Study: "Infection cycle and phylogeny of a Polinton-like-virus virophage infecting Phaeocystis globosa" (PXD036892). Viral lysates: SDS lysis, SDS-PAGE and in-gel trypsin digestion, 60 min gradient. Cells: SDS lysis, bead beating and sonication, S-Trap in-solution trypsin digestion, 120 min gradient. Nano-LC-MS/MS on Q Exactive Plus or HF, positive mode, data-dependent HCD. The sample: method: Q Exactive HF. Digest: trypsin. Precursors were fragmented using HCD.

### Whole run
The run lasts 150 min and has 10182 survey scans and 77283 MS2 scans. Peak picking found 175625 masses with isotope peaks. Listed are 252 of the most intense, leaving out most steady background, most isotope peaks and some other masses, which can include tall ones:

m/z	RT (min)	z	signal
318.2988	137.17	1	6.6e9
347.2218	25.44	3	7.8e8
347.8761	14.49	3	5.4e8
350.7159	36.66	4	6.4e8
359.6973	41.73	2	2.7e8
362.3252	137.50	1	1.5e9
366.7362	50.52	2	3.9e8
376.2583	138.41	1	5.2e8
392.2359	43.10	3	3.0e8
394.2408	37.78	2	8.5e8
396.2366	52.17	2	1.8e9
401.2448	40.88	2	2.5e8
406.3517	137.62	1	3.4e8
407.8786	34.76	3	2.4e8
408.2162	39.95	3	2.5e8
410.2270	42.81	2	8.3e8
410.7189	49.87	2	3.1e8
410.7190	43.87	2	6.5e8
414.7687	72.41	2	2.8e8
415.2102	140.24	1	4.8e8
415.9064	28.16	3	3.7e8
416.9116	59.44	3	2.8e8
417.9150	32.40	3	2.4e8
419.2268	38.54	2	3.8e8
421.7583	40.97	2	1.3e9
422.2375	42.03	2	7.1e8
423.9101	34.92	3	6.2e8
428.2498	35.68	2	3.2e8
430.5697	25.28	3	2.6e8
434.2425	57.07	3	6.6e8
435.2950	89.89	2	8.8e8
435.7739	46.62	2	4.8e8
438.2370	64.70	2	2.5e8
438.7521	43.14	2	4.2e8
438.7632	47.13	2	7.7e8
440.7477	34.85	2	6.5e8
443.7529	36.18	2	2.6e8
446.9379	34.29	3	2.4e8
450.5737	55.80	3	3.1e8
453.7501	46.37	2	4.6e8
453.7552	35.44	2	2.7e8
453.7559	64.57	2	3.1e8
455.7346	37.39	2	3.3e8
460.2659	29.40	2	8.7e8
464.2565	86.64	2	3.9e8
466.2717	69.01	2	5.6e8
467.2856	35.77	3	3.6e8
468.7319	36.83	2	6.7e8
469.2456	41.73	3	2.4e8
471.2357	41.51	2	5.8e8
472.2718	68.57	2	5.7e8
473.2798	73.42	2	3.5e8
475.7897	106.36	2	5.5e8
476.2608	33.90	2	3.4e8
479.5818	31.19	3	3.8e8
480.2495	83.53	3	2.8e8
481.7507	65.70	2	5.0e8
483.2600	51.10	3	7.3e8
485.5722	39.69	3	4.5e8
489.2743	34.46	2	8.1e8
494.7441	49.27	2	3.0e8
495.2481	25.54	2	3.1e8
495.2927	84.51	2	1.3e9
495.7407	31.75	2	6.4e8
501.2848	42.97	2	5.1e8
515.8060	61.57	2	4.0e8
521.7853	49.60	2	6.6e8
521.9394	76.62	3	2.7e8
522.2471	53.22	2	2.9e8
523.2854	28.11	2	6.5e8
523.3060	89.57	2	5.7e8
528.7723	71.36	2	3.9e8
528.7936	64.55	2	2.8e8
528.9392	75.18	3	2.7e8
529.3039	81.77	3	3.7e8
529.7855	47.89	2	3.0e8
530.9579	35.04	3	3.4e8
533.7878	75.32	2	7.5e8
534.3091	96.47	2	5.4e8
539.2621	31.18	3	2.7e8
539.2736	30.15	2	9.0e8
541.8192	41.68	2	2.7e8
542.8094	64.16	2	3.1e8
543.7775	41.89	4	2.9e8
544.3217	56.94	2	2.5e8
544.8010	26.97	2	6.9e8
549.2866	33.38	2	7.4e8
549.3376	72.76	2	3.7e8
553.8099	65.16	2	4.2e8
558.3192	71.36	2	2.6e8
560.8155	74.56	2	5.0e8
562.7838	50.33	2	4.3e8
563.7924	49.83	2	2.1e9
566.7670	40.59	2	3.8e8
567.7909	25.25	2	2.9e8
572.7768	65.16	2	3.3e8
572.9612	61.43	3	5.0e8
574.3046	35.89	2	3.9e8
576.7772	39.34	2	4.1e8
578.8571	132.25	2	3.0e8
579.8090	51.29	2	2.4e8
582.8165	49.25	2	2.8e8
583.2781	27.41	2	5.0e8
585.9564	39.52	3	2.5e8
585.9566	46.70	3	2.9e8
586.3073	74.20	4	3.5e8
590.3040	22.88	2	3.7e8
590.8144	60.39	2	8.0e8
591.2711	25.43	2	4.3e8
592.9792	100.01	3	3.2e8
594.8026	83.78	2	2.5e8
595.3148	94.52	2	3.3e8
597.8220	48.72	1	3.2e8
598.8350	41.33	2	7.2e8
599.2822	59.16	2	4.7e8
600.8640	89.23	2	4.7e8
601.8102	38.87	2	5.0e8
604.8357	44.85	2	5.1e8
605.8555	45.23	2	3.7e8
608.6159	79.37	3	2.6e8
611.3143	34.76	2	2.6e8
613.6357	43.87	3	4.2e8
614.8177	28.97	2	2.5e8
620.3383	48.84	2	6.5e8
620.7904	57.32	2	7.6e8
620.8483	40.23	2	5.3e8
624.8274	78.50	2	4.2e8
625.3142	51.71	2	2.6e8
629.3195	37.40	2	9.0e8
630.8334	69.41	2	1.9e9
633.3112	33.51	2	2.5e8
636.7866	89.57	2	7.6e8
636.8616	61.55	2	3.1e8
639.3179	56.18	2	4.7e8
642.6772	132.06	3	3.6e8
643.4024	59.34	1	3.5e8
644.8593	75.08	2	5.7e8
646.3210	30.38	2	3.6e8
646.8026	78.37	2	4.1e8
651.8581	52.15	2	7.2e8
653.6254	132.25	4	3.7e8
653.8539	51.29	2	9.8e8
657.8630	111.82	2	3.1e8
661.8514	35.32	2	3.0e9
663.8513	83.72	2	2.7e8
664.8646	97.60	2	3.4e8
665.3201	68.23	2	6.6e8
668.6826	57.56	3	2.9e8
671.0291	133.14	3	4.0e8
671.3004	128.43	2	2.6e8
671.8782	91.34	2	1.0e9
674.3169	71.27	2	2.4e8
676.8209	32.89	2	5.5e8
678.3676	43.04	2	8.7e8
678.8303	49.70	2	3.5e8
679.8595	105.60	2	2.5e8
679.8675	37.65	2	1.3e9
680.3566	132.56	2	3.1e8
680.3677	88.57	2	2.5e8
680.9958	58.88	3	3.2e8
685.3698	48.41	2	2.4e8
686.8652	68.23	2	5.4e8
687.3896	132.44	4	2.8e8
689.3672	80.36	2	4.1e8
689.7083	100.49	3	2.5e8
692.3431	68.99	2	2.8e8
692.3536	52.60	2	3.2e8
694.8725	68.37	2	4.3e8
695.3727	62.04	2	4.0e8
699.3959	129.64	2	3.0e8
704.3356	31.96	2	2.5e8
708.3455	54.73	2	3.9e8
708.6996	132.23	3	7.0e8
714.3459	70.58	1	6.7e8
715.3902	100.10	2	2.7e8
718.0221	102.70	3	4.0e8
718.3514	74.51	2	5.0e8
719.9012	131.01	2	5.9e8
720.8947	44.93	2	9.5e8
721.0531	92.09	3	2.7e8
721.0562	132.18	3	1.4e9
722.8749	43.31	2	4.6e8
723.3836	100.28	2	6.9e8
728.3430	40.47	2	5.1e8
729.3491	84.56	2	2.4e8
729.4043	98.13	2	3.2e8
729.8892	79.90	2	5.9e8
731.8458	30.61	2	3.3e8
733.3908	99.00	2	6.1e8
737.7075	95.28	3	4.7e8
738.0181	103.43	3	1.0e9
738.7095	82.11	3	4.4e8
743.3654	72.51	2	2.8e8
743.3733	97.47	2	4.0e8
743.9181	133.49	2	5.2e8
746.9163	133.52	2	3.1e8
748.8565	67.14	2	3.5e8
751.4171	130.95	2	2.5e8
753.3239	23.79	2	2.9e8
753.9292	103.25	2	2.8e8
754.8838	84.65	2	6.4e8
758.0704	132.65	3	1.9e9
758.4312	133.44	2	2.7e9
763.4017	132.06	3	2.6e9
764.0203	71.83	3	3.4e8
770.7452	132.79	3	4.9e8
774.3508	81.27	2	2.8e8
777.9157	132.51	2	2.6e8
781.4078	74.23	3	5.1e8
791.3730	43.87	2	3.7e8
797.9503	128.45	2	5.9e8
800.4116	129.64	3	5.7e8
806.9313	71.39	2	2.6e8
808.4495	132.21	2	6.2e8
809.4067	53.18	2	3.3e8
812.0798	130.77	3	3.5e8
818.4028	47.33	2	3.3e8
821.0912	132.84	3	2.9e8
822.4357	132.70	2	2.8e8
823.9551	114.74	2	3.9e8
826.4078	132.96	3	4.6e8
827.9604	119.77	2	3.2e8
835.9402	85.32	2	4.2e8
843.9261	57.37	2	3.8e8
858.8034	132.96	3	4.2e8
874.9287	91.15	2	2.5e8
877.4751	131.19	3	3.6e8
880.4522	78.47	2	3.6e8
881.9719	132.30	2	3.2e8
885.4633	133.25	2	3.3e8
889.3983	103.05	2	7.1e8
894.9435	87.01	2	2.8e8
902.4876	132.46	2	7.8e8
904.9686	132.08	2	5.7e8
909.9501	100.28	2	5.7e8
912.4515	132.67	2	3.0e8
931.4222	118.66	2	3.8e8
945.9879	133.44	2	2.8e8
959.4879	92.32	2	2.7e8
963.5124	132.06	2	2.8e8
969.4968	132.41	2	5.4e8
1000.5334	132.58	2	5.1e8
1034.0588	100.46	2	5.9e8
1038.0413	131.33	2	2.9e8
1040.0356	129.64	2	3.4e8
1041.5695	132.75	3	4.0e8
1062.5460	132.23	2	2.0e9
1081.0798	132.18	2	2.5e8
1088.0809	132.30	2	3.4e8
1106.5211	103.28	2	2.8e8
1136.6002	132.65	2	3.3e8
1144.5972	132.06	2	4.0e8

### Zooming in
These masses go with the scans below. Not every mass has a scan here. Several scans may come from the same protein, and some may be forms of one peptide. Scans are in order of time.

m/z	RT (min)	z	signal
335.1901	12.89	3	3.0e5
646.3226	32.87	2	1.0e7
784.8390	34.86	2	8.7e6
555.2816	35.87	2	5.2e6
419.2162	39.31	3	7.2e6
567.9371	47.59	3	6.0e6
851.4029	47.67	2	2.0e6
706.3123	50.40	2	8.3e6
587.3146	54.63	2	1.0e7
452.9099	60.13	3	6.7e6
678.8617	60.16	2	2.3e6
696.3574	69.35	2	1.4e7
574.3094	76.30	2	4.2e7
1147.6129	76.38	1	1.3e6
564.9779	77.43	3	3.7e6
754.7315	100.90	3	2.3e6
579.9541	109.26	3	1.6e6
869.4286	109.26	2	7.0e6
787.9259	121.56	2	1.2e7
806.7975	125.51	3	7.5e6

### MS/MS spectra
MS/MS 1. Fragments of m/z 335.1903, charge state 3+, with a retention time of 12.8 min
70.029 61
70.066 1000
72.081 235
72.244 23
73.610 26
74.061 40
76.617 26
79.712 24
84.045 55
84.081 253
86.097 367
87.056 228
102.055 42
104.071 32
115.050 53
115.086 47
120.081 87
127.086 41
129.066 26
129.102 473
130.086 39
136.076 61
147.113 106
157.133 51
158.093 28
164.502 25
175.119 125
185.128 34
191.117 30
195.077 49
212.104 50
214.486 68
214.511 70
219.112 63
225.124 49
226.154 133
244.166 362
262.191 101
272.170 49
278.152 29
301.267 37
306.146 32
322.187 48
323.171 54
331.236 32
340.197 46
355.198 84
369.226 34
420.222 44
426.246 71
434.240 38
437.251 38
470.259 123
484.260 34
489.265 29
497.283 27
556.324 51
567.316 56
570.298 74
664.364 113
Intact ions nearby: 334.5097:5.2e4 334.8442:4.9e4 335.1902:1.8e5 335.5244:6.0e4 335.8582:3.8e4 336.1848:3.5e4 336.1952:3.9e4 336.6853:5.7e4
Sequence: NPKPPPEPK, 99%
Ion assignments:
70.066 immonium P
74.061 y_1²⁺
84.045 immonium E-H2O
84.081 immonium K-NH3
87.056 a_1
102.055 immonium E
129.102 y_1-H2O
130.086 y_1-NH3
147.113 y_1
195.077 b_2-NH3
212.104 b_2
226.154 y_2-H2O
244.166 y_2
322.187 b_3-H2O
323.171 b_3-NH3
340.197 b_3
355.198 y_3-H2O
420.222 b_4-NH3
437.251 b_4
470.259 y_4
567.316 y_5
664.364 y_6

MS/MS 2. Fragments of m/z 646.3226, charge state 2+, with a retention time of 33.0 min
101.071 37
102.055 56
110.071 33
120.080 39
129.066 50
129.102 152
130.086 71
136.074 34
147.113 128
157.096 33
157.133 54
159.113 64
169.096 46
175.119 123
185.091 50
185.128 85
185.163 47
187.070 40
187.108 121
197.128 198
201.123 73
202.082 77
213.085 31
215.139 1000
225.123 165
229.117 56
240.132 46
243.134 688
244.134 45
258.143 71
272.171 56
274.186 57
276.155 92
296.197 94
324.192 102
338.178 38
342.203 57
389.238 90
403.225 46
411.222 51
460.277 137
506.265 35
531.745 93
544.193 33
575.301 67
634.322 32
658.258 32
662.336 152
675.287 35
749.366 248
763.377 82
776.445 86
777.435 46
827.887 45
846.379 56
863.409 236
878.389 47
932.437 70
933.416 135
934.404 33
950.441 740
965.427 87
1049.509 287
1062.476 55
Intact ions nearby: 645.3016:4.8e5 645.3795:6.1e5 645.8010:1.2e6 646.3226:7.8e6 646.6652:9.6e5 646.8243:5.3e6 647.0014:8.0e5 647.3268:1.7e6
Sequence: ELVSNSSDALEK, 99%
Ion assignments:
102.055 a_1
129.102 y_1-H2O
130.086 y_1-NH3
147.113 y_1
157.133 internal-AL-CO
159.113 internal-VS-CO
169.096 internal-VS-H2O
185.128 internal-AL
187.070 internal-DA
187.108 internal-VS
202.082 internal-SN
215.139 a_2
225.123 b_2-H2O
243.134 b_2
258.143 y_2-H2O
276.155 y_2
324.192 b_3-H2O
342.203 b_3
389.238 y_3
411.222 b_4-H2O
460.277 y_4
575.301 y_5
662.336 y_6
749.366 y_7
846.379 y_8-NH3
863.409 y_8
932.437 y_9-H2O
933.416 y_9-NH3
950.441 y_9
1049.509 y_10

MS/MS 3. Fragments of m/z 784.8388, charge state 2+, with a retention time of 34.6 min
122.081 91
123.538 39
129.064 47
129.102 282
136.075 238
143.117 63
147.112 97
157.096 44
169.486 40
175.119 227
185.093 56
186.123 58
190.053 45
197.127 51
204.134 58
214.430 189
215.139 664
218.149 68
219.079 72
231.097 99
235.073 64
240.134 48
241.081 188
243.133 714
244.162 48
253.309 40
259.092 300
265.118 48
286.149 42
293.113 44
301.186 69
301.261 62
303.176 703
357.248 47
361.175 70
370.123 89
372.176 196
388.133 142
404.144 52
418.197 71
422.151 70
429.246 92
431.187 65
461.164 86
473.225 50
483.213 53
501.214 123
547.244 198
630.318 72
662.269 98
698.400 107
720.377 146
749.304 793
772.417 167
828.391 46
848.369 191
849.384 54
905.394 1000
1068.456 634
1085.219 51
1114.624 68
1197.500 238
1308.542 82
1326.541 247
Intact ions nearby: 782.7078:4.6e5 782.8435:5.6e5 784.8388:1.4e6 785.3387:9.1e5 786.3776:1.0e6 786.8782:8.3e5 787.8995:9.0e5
Sequence: no confident match

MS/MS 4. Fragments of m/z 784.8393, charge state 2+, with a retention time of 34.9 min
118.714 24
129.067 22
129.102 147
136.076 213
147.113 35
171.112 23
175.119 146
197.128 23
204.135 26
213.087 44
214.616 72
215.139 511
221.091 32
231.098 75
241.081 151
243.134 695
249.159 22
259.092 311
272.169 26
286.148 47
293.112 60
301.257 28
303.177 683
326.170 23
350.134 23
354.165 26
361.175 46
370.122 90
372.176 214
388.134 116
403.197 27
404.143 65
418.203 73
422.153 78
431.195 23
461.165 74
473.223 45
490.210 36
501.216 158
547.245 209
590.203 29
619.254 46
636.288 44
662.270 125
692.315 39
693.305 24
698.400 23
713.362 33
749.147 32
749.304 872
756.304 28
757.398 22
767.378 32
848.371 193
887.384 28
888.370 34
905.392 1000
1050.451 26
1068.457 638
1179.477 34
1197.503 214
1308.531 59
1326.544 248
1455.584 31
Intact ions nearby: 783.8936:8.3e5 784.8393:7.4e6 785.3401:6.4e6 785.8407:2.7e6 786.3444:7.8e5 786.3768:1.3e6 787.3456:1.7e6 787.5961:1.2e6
Sequence: no peptide assigned

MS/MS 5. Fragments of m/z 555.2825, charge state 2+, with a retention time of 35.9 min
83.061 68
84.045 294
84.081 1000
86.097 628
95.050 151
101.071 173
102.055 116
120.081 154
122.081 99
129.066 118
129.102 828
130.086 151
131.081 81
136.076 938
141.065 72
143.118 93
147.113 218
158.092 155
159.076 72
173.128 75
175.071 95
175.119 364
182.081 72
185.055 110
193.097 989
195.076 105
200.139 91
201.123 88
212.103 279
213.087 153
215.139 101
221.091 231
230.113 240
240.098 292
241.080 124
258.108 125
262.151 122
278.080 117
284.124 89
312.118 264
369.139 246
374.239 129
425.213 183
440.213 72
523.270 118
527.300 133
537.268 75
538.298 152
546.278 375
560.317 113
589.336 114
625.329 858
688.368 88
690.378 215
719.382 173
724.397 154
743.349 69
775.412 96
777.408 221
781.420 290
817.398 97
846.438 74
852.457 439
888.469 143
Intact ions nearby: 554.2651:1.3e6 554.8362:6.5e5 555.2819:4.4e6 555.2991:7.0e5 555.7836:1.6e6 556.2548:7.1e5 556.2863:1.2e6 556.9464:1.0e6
Sequence: unassigned

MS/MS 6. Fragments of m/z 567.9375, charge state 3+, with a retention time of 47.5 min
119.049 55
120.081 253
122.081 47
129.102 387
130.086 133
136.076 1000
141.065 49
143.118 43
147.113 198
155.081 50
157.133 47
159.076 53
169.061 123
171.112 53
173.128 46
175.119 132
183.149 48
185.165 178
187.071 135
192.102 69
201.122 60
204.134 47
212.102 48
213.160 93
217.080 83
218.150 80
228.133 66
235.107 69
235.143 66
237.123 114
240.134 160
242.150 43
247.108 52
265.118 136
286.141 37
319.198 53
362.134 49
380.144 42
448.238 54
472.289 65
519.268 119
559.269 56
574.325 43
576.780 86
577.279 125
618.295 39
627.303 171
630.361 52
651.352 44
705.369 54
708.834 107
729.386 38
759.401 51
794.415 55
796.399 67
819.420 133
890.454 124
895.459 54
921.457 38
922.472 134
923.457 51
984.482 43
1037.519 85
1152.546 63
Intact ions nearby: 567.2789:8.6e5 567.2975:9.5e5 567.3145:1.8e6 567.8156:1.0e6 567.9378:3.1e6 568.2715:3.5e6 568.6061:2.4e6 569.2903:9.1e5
Sequence: EGVYTDFANKEETAK, 99%
Ion assignments:
120.081 immonium F
129.102 y_1-H2O
130.086 y_1-NH3
136.076 immonium Y
147.113 y_1
159.076 a_2
169.061 b_2-H2O
187.071 b_2
201.122 y_2-NH3
217.080 internal-TD
218.150 y_2
237.123 internal-YT-CO
247.108 internal-YT-H2O
265.118 internal-YT
286.141 b_3
319.198 y_3
362.134 internal-YTD-H2O
380.144 internal-YTD
448.238 y_4
519.268 y_9²⁺
559.269 y_5-H2O
576.780 y_10²⁺
577.279 y_5
618.295 y_11-H2O²⁺
627.303 y_11²⁺
705.369 y_6
708.834 y_12²⁺
819.420 y_7
890.454 y_8
1037.519 y_9
1152.546 y_10

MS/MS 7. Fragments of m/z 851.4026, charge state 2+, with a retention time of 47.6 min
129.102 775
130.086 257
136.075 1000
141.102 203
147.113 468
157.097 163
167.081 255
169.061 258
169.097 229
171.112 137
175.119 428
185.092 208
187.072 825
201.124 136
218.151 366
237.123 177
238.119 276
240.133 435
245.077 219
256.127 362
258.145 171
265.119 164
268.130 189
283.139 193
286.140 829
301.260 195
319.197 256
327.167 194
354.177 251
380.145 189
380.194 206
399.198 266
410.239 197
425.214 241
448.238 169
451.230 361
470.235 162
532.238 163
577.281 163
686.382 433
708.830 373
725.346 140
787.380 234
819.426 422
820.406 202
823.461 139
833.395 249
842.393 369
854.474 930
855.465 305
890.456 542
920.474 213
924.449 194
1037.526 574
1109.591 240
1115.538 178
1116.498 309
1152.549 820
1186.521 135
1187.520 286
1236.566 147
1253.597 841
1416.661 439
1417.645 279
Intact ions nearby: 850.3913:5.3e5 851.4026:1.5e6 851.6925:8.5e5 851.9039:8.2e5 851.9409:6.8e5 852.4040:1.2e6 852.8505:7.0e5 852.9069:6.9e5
The same neutral mass as scan 6, at another charge and at about the same time. Recurring here: that scan's y_3, y_4, y_5, y_7, y_8, y_9, y_10 and y_12²⁺.
Sequence: EGVYTDFANKEETAK, 99%
Ion assignments:
129.102 y_1-H2O
130.086 y_1-NH3
136.075 immonium Y
147.113 y_1
157.097 internal-GV
169.061 b_2-H2O
187.072 b_2
201.124 y_2-NH3
218.151 y_2
237.123 internal-YT-CO
258.145 a_3
265.119 internal-YT
268.130 b_3-H2O
286.140 b_3
319.197 y_3
380.145 internal-YTD
448.238 y_4
532.238 b_5-H2O
577.281 y_5
708.830 y_12²⁺
819.426 y_7
842.393 p-H2O²⁺
890.456 y_8
1037.526 y_9
1152.549 y_10
1253.597 y_11
1416.661 y_12

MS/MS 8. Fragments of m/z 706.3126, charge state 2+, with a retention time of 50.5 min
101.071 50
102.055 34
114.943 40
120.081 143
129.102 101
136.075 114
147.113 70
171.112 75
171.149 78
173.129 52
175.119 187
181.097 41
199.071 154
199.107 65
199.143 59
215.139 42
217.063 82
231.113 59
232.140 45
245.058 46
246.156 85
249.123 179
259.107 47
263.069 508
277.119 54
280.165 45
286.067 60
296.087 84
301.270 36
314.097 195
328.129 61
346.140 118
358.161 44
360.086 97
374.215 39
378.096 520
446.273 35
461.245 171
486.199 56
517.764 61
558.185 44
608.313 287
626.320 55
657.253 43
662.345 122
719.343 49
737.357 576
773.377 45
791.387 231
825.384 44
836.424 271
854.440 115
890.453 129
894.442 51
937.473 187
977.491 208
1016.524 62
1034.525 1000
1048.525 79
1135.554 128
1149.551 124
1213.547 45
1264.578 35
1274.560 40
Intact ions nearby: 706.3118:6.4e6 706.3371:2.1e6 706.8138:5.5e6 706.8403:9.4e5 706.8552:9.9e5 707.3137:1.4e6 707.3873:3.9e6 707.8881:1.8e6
Sequence: M[Oxidation]DDPTVAFSQER, 99%
Ion assignments:
101.071 immonium Q
102.055 immonium E
120.081 immonium F
171.112 internal-VA
175.119 y_1
181.097 internal-PT-H2O
199.071 b_2-CH4SO
199.107 internal-PT
245.058 b_2-H2O
263.069 b_2
314.097 b_3-CH4SO
360.086 b_3-H2O
378.096 b_3
517.764 y_9²⁺
558.185 b_5-H2O
657.253 b_6-H2O
719.343 y_6-H2O
737.357 y_6
836.424 y_7
937.473 y_8
1034.525 y_9
1149.551 y_10
1264.578 y_11

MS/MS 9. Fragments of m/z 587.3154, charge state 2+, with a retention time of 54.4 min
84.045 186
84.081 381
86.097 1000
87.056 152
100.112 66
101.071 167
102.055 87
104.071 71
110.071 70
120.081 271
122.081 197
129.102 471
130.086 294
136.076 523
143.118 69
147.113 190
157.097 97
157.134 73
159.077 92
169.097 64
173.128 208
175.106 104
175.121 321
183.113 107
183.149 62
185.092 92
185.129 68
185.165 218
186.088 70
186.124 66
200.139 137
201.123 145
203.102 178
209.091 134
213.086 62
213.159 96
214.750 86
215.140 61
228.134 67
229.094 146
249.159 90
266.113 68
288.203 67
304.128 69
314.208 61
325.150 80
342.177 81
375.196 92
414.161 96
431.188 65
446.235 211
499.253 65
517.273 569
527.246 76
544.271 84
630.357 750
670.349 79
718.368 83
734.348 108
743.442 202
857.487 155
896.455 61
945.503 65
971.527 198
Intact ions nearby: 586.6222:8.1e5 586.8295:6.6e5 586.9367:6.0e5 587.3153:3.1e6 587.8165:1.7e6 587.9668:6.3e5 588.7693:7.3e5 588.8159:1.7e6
Sequence: QVNLTEAEIR selected as M+1, 35%
Ion assignments:
84.045 immonium E-H2O
86.097 immonium L/I
87.056 immonium N
101.071 a_1
102.055 immonium E
175.121 y_1
200.139 a_2
228.134 b_2
288.203 y_2
325.150 b_3-NH3
342.177 b_3
718.368 y_6
945.503 y_8

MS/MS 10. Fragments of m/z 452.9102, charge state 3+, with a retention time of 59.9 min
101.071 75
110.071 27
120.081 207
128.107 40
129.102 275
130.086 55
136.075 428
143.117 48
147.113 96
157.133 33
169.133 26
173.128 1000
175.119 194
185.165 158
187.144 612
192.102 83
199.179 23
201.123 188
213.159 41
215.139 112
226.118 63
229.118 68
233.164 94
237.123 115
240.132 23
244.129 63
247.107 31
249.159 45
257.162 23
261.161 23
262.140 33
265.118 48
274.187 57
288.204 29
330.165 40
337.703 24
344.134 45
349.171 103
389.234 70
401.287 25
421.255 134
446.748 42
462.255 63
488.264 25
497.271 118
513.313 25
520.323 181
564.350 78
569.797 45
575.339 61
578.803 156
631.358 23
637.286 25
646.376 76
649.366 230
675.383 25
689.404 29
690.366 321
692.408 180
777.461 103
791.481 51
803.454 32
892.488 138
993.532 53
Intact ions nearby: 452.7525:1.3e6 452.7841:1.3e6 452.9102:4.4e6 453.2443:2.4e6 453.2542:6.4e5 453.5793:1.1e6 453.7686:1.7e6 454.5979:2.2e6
Sequence: SLYTDKEVFVR, 99%
Ion assignments:
120.081 immonium F
136.075 immonium Y
173.128 a_2
175.119 y_1
201.123 b_2
229.118 internal-EV
237.123 internal-YT-CO
244.129 internal-DK
247.107 internal-YT-H2O
257.162 y_2-NH3
265.118 internal-YT
274.187 y_2
389.234 y_6²⁺
421.255 y_3
446.748 y_7²⁺
488.264 y_8-H2O²⁺
497.271 y_8²⁺
520.323 y_4
569.797 y_9-H2O²⁺
578.803 y_9²⁺
631.358 y_5-H2O
649.366 y_5
777.461 y_6
892.488 y_7
993.532 y_8

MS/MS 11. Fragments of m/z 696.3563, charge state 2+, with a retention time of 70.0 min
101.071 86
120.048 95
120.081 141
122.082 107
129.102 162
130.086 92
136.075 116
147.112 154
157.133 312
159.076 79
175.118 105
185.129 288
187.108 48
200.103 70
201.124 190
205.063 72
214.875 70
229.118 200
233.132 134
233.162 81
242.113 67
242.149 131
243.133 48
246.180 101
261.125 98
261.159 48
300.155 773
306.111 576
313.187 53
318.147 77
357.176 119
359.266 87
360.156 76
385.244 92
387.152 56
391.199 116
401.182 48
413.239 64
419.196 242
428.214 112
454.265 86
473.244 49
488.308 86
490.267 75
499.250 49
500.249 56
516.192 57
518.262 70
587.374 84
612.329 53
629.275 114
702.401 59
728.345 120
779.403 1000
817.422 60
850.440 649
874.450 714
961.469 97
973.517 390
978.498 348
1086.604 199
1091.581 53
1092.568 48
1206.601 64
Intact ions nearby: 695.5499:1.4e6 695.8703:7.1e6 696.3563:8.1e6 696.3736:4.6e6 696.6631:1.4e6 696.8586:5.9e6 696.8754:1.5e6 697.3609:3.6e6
Sequence: TGM[Oxidation]LVGDDVELVK, 99%
Ion assignments:
129.102 y_1-H2O
130.086 y_1-NH3
147.112 y_1
159.076 b_2
242.113 b_3-CH4SO
246.180 y_2
306.111 b_3
318.147 internal-GM[Oxidation]L
359.266 y_3
387.152 internal-VGDD
391.199 a_4
401.182 b_4-H2O
419.196 b_4
454.265 b_5-CH4SO
488.308 y_4
490.267 a_5
500.249 b_5-H2O
518.262 b_5
587.374 y_5
702.401 y_6
817.422 y_7
874.450 y_8
973.517 y_9
1086.604 y_10

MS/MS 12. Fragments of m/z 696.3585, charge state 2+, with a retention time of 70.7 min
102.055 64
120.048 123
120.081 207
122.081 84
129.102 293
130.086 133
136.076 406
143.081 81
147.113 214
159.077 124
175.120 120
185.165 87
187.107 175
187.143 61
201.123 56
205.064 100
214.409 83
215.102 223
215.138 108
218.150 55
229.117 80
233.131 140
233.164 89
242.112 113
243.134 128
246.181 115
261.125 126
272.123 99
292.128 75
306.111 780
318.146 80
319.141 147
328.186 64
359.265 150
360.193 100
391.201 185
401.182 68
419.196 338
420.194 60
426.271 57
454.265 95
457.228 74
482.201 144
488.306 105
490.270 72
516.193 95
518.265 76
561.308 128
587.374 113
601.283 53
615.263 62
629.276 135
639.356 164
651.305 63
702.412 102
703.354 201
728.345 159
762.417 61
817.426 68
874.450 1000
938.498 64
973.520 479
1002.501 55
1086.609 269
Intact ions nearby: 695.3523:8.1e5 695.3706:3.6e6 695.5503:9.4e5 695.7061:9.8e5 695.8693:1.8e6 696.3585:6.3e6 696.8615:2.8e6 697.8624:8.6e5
Same precursor as scan 11. Recurring here: that scan's y_3, y_4, y_5, y_6, y_7, y_8, y_9 and y_10.
Sequence: TGM[Oxidation]LVGDDVELVK, 99%
Ion assignments:
102.055 immonium E
129.102 y_1-H2O
130.086 y_1-NH3
147.113 y_1
159.077 b_2
187.107 internal-DV-CO
201.123 internal-VE-CO
205.064 internal-GM[Oxidation]
215.102 internal-DV
215.138 internal-EL-CO
229.117 internal-VE
233.131 internal-M[Oxidation]L-CO
242.112 b_3-CH4SO
243.134 internal-EL
246.181 y_2
261.125 internal-M[Oxidation]L
272.123 internal-VGD
306.111 b_3
318.146 internal-GM[Oxidation]L
359.265 y_3
360.193 internal-M[Oxidation]LV
391.201 a_4
401.182 b_4-H2O
419.196 b_4
454.265 b_5-CH4SO
457.228 internal-DVEL
488.306 y_4
490.270 a_5
518.265 b_5
587.374 y_5
702.412 y_6
817.426 y_7
874.450 y_8
973.520 y_9
1086.609 y_10

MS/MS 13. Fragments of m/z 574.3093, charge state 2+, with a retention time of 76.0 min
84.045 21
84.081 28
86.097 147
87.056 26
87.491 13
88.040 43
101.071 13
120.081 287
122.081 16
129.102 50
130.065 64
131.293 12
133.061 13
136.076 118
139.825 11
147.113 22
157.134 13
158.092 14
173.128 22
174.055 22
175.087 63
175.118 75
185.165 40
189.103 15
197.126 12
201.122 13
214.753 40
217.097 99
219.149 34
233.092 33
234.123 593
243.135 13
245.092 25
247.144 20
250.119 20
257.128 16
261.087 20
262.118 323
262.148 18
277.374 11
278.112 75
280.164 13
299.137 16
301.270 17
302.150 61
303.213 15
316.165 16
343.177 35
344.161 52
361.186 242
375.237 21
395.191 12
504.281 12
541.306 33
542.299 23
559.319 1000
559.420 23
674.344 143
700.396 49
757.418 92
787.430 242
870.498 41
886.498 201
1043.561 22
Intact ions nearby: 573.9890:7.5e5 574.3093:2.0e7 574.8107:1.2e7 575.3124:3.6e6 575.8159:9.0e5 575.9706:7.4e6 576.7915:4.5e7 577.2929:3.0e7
Sequence: NFVIDPSISR, 99%
Ion assignments:
86.097 immonium L/I
87.056 a_1
88.040 immonium D
120.081 immonium F
158.092 y_1-NH3
173.128 internal-SI-CO
175.118 y_1
201.122 internal-SI
219.149 internal-FV-CO
234.123 a_2
245.092 b_2-NH3
247.144 internal-FV
262.118 b_2
262.148 y_2
280.164 y_5²⁺
343.177 b_3-H2O
344.161 b_3-NH3
361.186 b_3
375.237 y_3
541.306 y_5-H2O
559.319 y_5
674.344 y_6
787.430 y_7
886.498 y_8

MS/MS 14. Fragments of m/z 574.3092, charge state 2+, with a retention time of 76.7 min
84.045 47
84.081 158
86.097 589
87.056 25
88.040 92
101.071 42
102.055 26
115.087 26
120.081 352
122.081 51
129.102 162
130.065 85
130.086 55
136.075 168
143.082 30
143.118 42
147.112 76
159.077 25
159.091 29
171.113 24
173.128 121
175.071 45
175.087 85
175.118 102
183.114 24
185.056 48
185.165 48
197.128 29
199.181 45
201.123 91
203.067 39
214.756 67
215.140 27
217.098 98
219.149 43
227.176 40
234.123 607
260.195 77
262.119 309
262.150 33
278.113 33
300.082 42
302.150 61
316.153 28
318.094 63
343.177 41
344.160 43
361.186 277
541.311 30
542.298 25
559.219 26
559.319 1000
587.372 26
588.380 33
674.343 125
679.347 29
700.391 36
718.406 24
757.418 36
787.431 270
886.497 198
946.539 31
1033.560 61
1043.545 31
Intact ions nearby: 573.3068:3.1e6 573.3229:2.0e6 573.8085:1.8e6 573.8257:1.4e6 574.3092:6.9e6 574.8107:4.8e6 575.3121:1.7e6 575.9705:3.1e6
The same precursor as scan 13. The peaks in common include scan 13's b_2, b_3, y_1, y_2, y_5, y_6, y_7 and y_8.
Sequence: NFVIDPSISR, 99%
Ion assignments:
86.097 immonium L/I
87.056 a_1
88.040 immonium D
120.081 immonium F
173.128 internal-SI-CO
175.118 y_1
183.114 internal-SI-H2O
201.123 internal-SI
234.123 a_2
262.119 b_2
262.150 y_2
343.177 b_3-H2O
344.160 b_3-NH3
361.186 b_3
541.311 y_5-H2O
542.298 y_5-NH3
559.319 y_5
674.343 y_6
787.431 y_7
886.497 y_8
1033.560 y_9

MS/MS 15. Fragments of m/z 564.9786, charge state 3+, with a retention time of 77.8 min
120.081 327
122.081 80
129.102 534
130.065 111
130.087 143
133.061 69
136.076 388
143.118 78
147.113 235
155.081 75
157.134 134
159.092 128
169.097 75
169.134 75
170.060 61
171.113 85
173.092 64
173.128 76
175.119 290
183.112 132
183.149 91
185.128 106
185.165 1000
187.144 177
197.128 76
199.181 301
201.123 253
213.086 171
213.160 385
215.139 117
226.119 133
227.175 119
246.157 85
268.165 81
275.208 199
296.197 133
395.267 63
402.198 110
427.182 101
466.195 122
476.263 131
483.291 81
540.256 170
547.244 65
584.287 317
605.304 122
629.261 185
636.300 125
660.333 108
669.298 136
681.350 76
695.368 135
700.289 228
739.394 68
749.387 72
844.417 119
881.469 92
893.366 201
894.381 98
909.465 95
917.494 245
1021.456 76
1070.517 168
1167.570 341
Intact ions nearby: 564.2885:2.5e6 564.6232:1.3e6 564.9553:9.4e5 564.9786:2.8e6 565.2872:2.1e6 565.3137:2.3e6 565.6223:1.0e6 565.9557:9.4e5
Sequence: VIVTIPPEYAYGDKK, 99%
Ion assignments:
129.102 y_1-H2O
130.087 y_1-NH3
136.076 immonium Y
147.113 y_1
185.165 a_2
213.160 b_2
275.208 y_2
395.267 b_4-H2O
584.287 y_10²⁺
681.350 y_6
844.417 y_7
1070.517 y_9
1167.570 y_10
Likely interfering peptide: KSPVAPDVDLEFM[Oxidation]AR, 3+, precursor 564.29. Ions: y_1 175.119, y_2 246.157, b_5 483.291, y_4 540.256, y_5 669.298, b_7 695.368, b_9 909.465

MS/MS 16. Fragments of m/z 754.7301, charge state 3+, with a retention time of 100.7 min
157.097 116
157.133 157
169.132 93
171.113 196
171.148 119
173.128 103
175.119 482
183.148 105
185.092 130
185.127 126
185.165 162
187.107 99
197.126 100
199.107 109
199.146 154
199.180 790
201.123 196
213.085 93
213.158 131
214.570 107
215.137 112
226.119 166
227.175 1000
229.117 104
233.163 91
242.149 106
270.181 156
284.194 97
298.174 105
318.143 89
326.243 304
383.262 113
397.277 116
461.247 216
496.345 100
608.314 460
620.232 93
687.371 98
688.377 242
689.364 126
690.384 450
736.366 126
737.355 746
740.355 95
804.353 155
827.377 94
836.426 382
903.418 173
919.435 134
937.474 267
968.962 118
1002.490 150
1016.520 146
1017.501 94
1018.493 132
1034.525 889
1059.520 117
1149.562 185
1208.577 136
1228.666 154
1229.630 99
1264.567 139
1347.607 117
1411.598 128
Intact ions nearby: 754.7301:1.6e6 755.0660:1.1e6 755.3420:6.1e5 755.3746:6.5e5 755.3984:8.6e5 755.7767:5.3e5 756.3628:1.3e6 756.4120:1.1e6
Relative to scan 8, the neutral mass is about 850.56 Da heavier. Shared peaks include scan 8's y_1, y_6, y_7, y_8, y_9, y_10 and y_11. Shifted by that mass: that scan's b_3 to 1228.666 (b_11 here).
Sequence: ILVVAINKM[Oxidation]DDPTVAFSQER, 99%
Ion assignments:
157.133 internal-AI-CO
171.113 internal-VA
171.148 internal-VV-CO
173.128 internal-TV-CO
175.119 y_1
185.092 internal-DP-CO
185.127 internal-AI
185.165 internal-LV-CO
199.107 internal-PT
199.146 internal-VV
199.180 a_2
201.123 internal-TV
213.085 internal-DP
213.158 internal-LV
227.175 b_2
270.181 internal-VVA
284.194 internal-VAI
298.174 internal-PTV
326.243 b_3
383.262 internal-LVVA
496.345 b_5
737.355 y_6
827.377 y_14²⁺
836.426 y_7
919.435 y_16²⁺
937.474 y_8
968.962 y_17²⁺
1016.520 y_9-H2O
1017.501 y_9-NH3
1018.493 y_18²⁺
1034.525 y_9
1149.562 y_10
1228.666 b_11
1264.567 y_11
1347.607 y_12-CH4SO
1411.598 y_12

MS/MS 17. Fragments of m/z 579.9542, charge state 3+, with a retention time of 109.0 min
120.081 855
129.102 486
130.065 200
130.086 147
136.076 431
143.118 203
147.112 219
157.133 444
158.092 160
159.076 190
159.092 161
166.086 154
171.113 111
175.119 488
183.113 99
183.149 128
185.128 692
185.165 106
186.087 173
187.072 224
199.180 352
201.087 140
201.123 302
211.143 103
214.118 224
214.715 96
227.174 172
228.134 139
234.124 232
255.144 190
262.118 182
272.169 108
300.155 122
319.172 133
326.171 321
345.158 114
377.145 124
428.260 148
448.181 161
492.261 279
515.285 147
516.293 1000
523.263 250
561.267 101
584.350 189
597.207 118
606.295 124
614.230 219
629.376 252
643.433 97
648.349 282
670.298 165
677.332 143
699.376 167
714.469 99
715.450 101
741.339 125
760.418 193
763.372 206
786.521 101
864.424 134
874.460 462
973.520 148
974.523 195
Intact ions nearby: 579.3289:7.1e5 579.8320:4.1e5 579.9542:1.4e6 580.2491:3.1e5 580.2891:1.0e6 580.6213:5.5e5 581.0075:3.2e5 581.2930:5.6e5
Sequence: NFDAILAETDGVM[Oxidation]VAR, 99%
Ion assignments:
120.081 immonium F
158.092 y_1-NH3
175.119 y_1
234.124 a_2
262.118 b_2
300.155 internal-DAI
377.145 b_3
428.260 y_4-CH4SO
448.181 b_4
492.261 y_4
561.267 b_5
584.350 y_6-CH4SO
648.349 y_6
699.376 y_7-CH4SO
763.372 y_7
864.424 y_8
Likely interfering peptide: LAVNMIPFPR, 2+, precursor 579.33. Ions: b_2 185.128, y_4 516.293, y_5 629.376, y_6 760.418, y_7 874.460

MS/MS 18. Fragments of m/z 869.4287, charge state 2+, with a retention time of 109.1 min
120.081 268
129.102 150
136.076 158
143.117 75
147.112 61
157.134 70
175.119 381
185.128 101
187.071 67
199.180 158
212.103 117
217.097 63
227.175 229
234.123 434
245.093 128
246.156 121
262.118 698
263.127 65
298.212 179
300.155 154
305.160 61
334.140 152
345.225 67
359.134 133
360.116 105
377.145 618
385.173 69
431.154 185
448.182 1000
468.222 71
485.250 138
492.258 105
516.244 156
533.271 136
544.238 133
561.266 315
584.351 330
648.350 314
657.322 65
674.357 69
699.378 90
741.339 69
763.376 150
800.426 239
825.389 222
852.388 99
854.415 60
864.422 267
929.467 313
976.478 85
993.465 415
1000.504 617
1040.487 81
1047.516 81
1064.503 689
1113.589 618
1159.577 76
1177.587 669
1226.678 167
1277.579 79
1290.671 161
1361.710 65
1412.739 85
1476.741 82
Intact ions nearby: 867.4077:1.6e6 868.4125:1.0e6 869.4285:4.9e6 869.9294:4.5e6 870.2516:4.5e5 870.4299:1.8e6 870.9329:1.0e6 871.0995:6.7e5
Same neutral mass as scan 17, at another charge and at about the same time. Recurring here: that scan's b_3, b_4, b_5, y_1, y_4, y_6, y_7 and y_8.
Sequence: NFDAILAETDGVM[Oxidation]VAR, 99%
Ion assignments:
120.081 immonium F
157.134 internal-AI-CO
175.119 y_1
185.128 internal-AI
187.071 internal-DA
199.180 internal-IL-CO
227.175 internal-IL
234.123 a_2
245.093 b_2-NH3
246.156 y_2
262.118 b_2
298.212 internal-AIL
300.155 internal-DAI
334.140 internal-FDA
345.225 y_3
359.134 b_3-H2O
360.116 b_3-NH3
377.145 b_3
431.154 b_4-NH3
448.182 b_4
492.258 y_4
533.271 a_5
544.238 b_5-NH3
561.266 b_5
584.351 y_6-CH4SO
648.350 y_6
657.322 b_6-NH3
699.378 y_7-CH4SO
763.376 y_7
800.426 y_8-CH4SO
864.422 y_8
929.467 y_9-CH4SO
993.465 y_9
1000.504 y_10-CH4SO
1064.503 y_10
1113.589 y_11-CH4SO
1159.577 y_11-H2O
1177.587 y_11
1226.678 y_12-CH4SO
1290.671 y_12
1361.710 y_13
1412.739 y_14-CH4SO
1476.741 y_14

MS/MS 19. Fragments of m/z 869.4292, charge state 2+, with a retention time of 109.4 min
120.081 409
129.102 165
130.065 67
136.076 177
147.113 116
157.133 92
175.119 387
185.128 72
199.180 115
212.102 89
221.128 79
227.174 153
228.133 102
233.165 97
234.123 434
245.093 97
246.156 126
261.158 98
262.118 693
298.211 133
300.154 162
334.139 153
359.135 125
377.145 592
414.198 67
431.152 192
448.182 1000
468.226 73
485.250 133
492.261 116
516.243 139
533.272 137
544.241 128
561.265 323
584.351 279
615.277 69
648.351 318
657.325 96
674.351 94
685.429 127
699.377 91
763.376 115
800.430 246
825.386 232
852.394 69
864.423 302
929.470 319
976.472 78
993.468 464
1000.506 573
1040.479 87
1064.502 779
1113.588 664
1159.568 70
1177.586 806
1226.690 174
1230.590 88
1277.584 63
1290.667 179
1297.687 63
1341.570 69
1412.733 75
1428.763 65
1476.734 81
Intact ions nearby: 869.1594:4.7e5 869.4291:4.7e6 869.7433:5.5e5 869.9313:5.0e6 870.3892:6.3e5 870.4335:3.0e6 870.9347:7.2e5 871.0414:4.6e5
The same precursor as scan 18 and at about the same time. Shared peaks include that scan's y_6, y_7, y_8, y_9, y_10, y_11, y_12 and y_14.
Sequence: NFDAILAETDGVM[Oxidation]VAR, 99%
Ion assignments:
120.081 immonium F
157.133 internal-AI-CO
175.119 y_1
185.128 internal-AI
199.180 internal-IL-CO
227.174 internal-IL
234.123 a_2
245.093 b_2-NH3
246.156 y_2
262.118 b_2
298.211 internal-AIL
300.154 internal-DAI
334.139 internal-FDA
359.135 b_3-H2O
377.145 b_3
431.152 b_4-NH3
448.182 b_4
492.261 y_4
533.272 a_5
544.241 b_5-NH3
561.265 b_5
584.351 y_6-CH4SO
648.351 y_6
657.325 b_6-NH3
674.351 b_6
699.377 y_7-CH4SO
763.376 y_7
800.430 y_8-CH4SO
864.423 y_8
929.470 y_9-CH4SO
993.468 y_9
1000.506 y_10-CH4SO
1064.502 y_10
1113.588 y_11-CH4SO
1159.568 y_11-H2O
1177.586 y_11
1290.667 y_12
1412.733 y_14-CH4SO
1476.734 y_14

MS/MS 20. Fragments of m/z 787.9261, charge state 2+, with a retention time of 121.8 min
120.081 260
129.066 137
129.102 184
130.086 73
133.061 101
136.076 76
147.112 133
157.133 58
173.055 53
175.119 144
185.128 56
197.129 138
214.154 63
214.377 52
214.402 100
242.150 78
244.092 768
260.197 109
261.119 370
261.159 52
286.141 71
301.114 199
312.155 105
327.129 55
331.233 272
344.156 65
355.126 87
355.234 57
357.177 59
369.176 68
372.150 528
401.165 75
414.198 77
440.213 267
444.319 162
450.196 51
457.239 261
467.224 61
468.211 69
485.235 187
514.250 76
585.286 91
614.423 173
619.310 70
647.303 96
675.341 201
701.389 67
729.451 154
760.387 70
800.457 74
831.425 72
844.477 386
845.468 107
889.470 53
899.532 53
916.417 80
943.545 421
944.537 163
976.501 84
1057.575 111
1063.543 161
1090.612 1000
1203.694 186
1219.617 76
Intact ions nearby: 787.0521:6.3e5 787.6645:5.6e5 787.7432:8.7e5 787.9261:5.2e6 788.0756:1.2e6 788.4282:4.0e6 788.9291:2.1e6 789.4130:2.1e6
Sequence: AGDQIFVDDGLIALK, 99%
Ion assignments:
120.081 immonium F
129.066 b_2
129.102 y_1-H2O
130.086 y_1-NH3
147.112 y_1
157.133 internal-IA-CO
173.055 internal-GD
185.128 internal-IA
214.154 internal-QI-CO
242.150 internal-QI
244.092 b_3
260.197 y_2
261.159 internal-IF
286.141 internal-DGL
301.114 internal-GDQ
331.233 y_3
344.156 a_4
355.126 b_4-NH3
355.234 internal-GLIA
357.177 internal-DQI
372.150 b_4
401.165 internal-DDGL
414.198 internal-GDQI
444.319 y_4
457.239 a_5
467.224 b_5-H2O
468.211 b_5-NH3
485.235 b_5
614.423 y_6
729.451 y_7
844.477 y_8
943.545 y_9
1090.612 y_10
1203.694 y_11

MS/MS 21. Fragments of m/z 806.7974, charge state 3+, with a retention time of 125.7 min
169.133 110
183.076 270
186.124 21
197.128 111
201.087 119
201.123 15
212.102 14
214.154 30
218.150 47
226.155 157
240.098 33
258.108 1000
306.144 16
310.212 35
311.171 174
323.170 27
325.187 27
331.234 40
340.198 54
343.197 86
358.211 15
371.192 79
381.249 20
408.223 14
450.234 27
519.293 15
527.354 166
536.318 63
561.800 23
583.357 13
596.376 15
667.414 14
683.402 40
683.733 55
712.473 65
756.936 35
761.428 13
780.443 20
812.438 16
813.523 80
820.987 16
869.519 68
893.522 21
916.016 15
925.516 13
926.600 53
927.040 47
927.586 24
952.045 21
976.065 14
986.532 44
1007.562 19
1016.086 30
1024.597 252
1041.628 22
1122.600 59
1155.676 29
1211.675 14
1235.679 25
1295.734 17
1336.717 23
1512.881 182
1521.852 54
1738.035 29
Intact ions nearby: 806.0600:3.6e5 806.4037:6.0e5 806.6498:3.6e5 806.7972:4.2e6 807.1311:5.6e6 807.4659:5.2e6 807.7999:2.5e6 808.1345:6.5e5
Sequence: no peptide assigned

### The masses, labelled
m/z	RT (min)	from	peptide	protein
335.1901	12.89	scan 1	NPKPPPEPK	SAM domain-containing protein (A0A7S0EXF6)
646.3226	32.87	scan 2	ELVSNSSDALEK	Histidine kinase/HSP90-like ATPase domain-containing protein (A0A7S0E610)
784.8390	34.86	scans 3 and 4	unknown	-
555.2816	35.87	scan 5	unknown	-
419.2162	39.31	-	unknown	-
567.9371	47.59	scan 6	EGVYTDFANKEETAK	Histidine kinase/HSP90-like ATPase domain-containing protein (A0A7S0E610)
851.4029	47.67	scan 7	EGVYTDFANKEETAK	Histidine kinase/HSP90-like ATPase domain-containing protein (A0A7S0E610)
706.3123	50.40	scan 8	M[Oxidation]DDPTVAFSQER	Tr-type G domain-containing protein (A0A7S0DXT8)
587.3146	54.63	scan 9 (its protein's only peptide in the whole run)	QVNLTEAEIR selected as M+1 (only a guess)	Serine/threonine-protein phosphatase (A0A7S0DZG5), if the peptide is right (rests on one peptide)
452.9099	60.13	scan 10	SLYTDKEVFVR	Histidine kinase/HSP90-like ATPase domain-containing protein (A0A7S0E610)
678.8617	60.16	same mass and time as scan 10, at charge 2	SLYTDKEVFVR	Histidine kinase/HSP90-like ATPase domain-containing protein (A0A7S0E610)
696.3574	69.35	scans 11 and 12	TGM[Oxidation]LVGDDVELVK	Pyruvate kinase (A0A7S0E0H8)
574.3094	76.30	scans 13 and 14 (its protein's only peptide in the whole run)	NFVIDPSISR	ATP synthase subunit O, mitochondrial (A0A7S1HR51) (rests on one peptide)
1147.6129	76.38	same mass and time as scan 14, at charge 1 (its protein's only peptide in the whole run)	NFVIDPSISR	ATP synthase subunit O, mitochondrial (A0A7S1HR51) (rests on one peptide)
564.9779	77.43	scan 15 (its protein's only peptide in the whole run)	VIVTIPPEYAYGDKK	peptidylprolyl isomerase (A0A7S0I525) (rests on one peptide)
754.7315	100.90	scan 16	ILVVAINKM[Oxidation]DDPTVAFSQER	Tr-type G domain-containing protein (A0A7S0DXT8)
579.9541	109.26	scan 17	NFDAILAETDGVM[Oxidation]VAR	Pyruvate kinase (A0A7S0E0H8)
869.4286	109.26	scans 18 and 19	NFDAILAETDGVM[Oxidation]VAR	Pyruvate kinase (A0A7S0E0H8)
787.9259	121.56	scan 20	AGDQIFVDDGLIALK	Pyruvate kinase (A0A7S0E0H8)
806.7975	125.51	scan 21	unknown	-

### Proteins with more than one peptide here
- Scans 2, 6, 7 and 10: 3 peptides of Histidine kinase/HSP90-like ATPase domain-containing protein (PANT1444_LOCUS3970, A0A7S0E610, Phaeocystis antarctica). These scans cover residues 91-113 and 442-456 of its 673 residues.
- Scans 8 and 16: 2 peptides of Tr-type G domain-containing protein (PANT1444_LOCUS1287, A0A7S0DXT8, Phaeocystis antarctica). These scans cover residues 189-208 of its 487 residues.
- Scans 11, 12, 17, 18, 19 and 20: 3 peptides of Pyruvate kinase (PANT1444_LOCUS1239, A0A7S0E0H8, Phaeocystis antarctica). These scans cover residues 125-137, 171-185 and 286-301 of its 329 residues.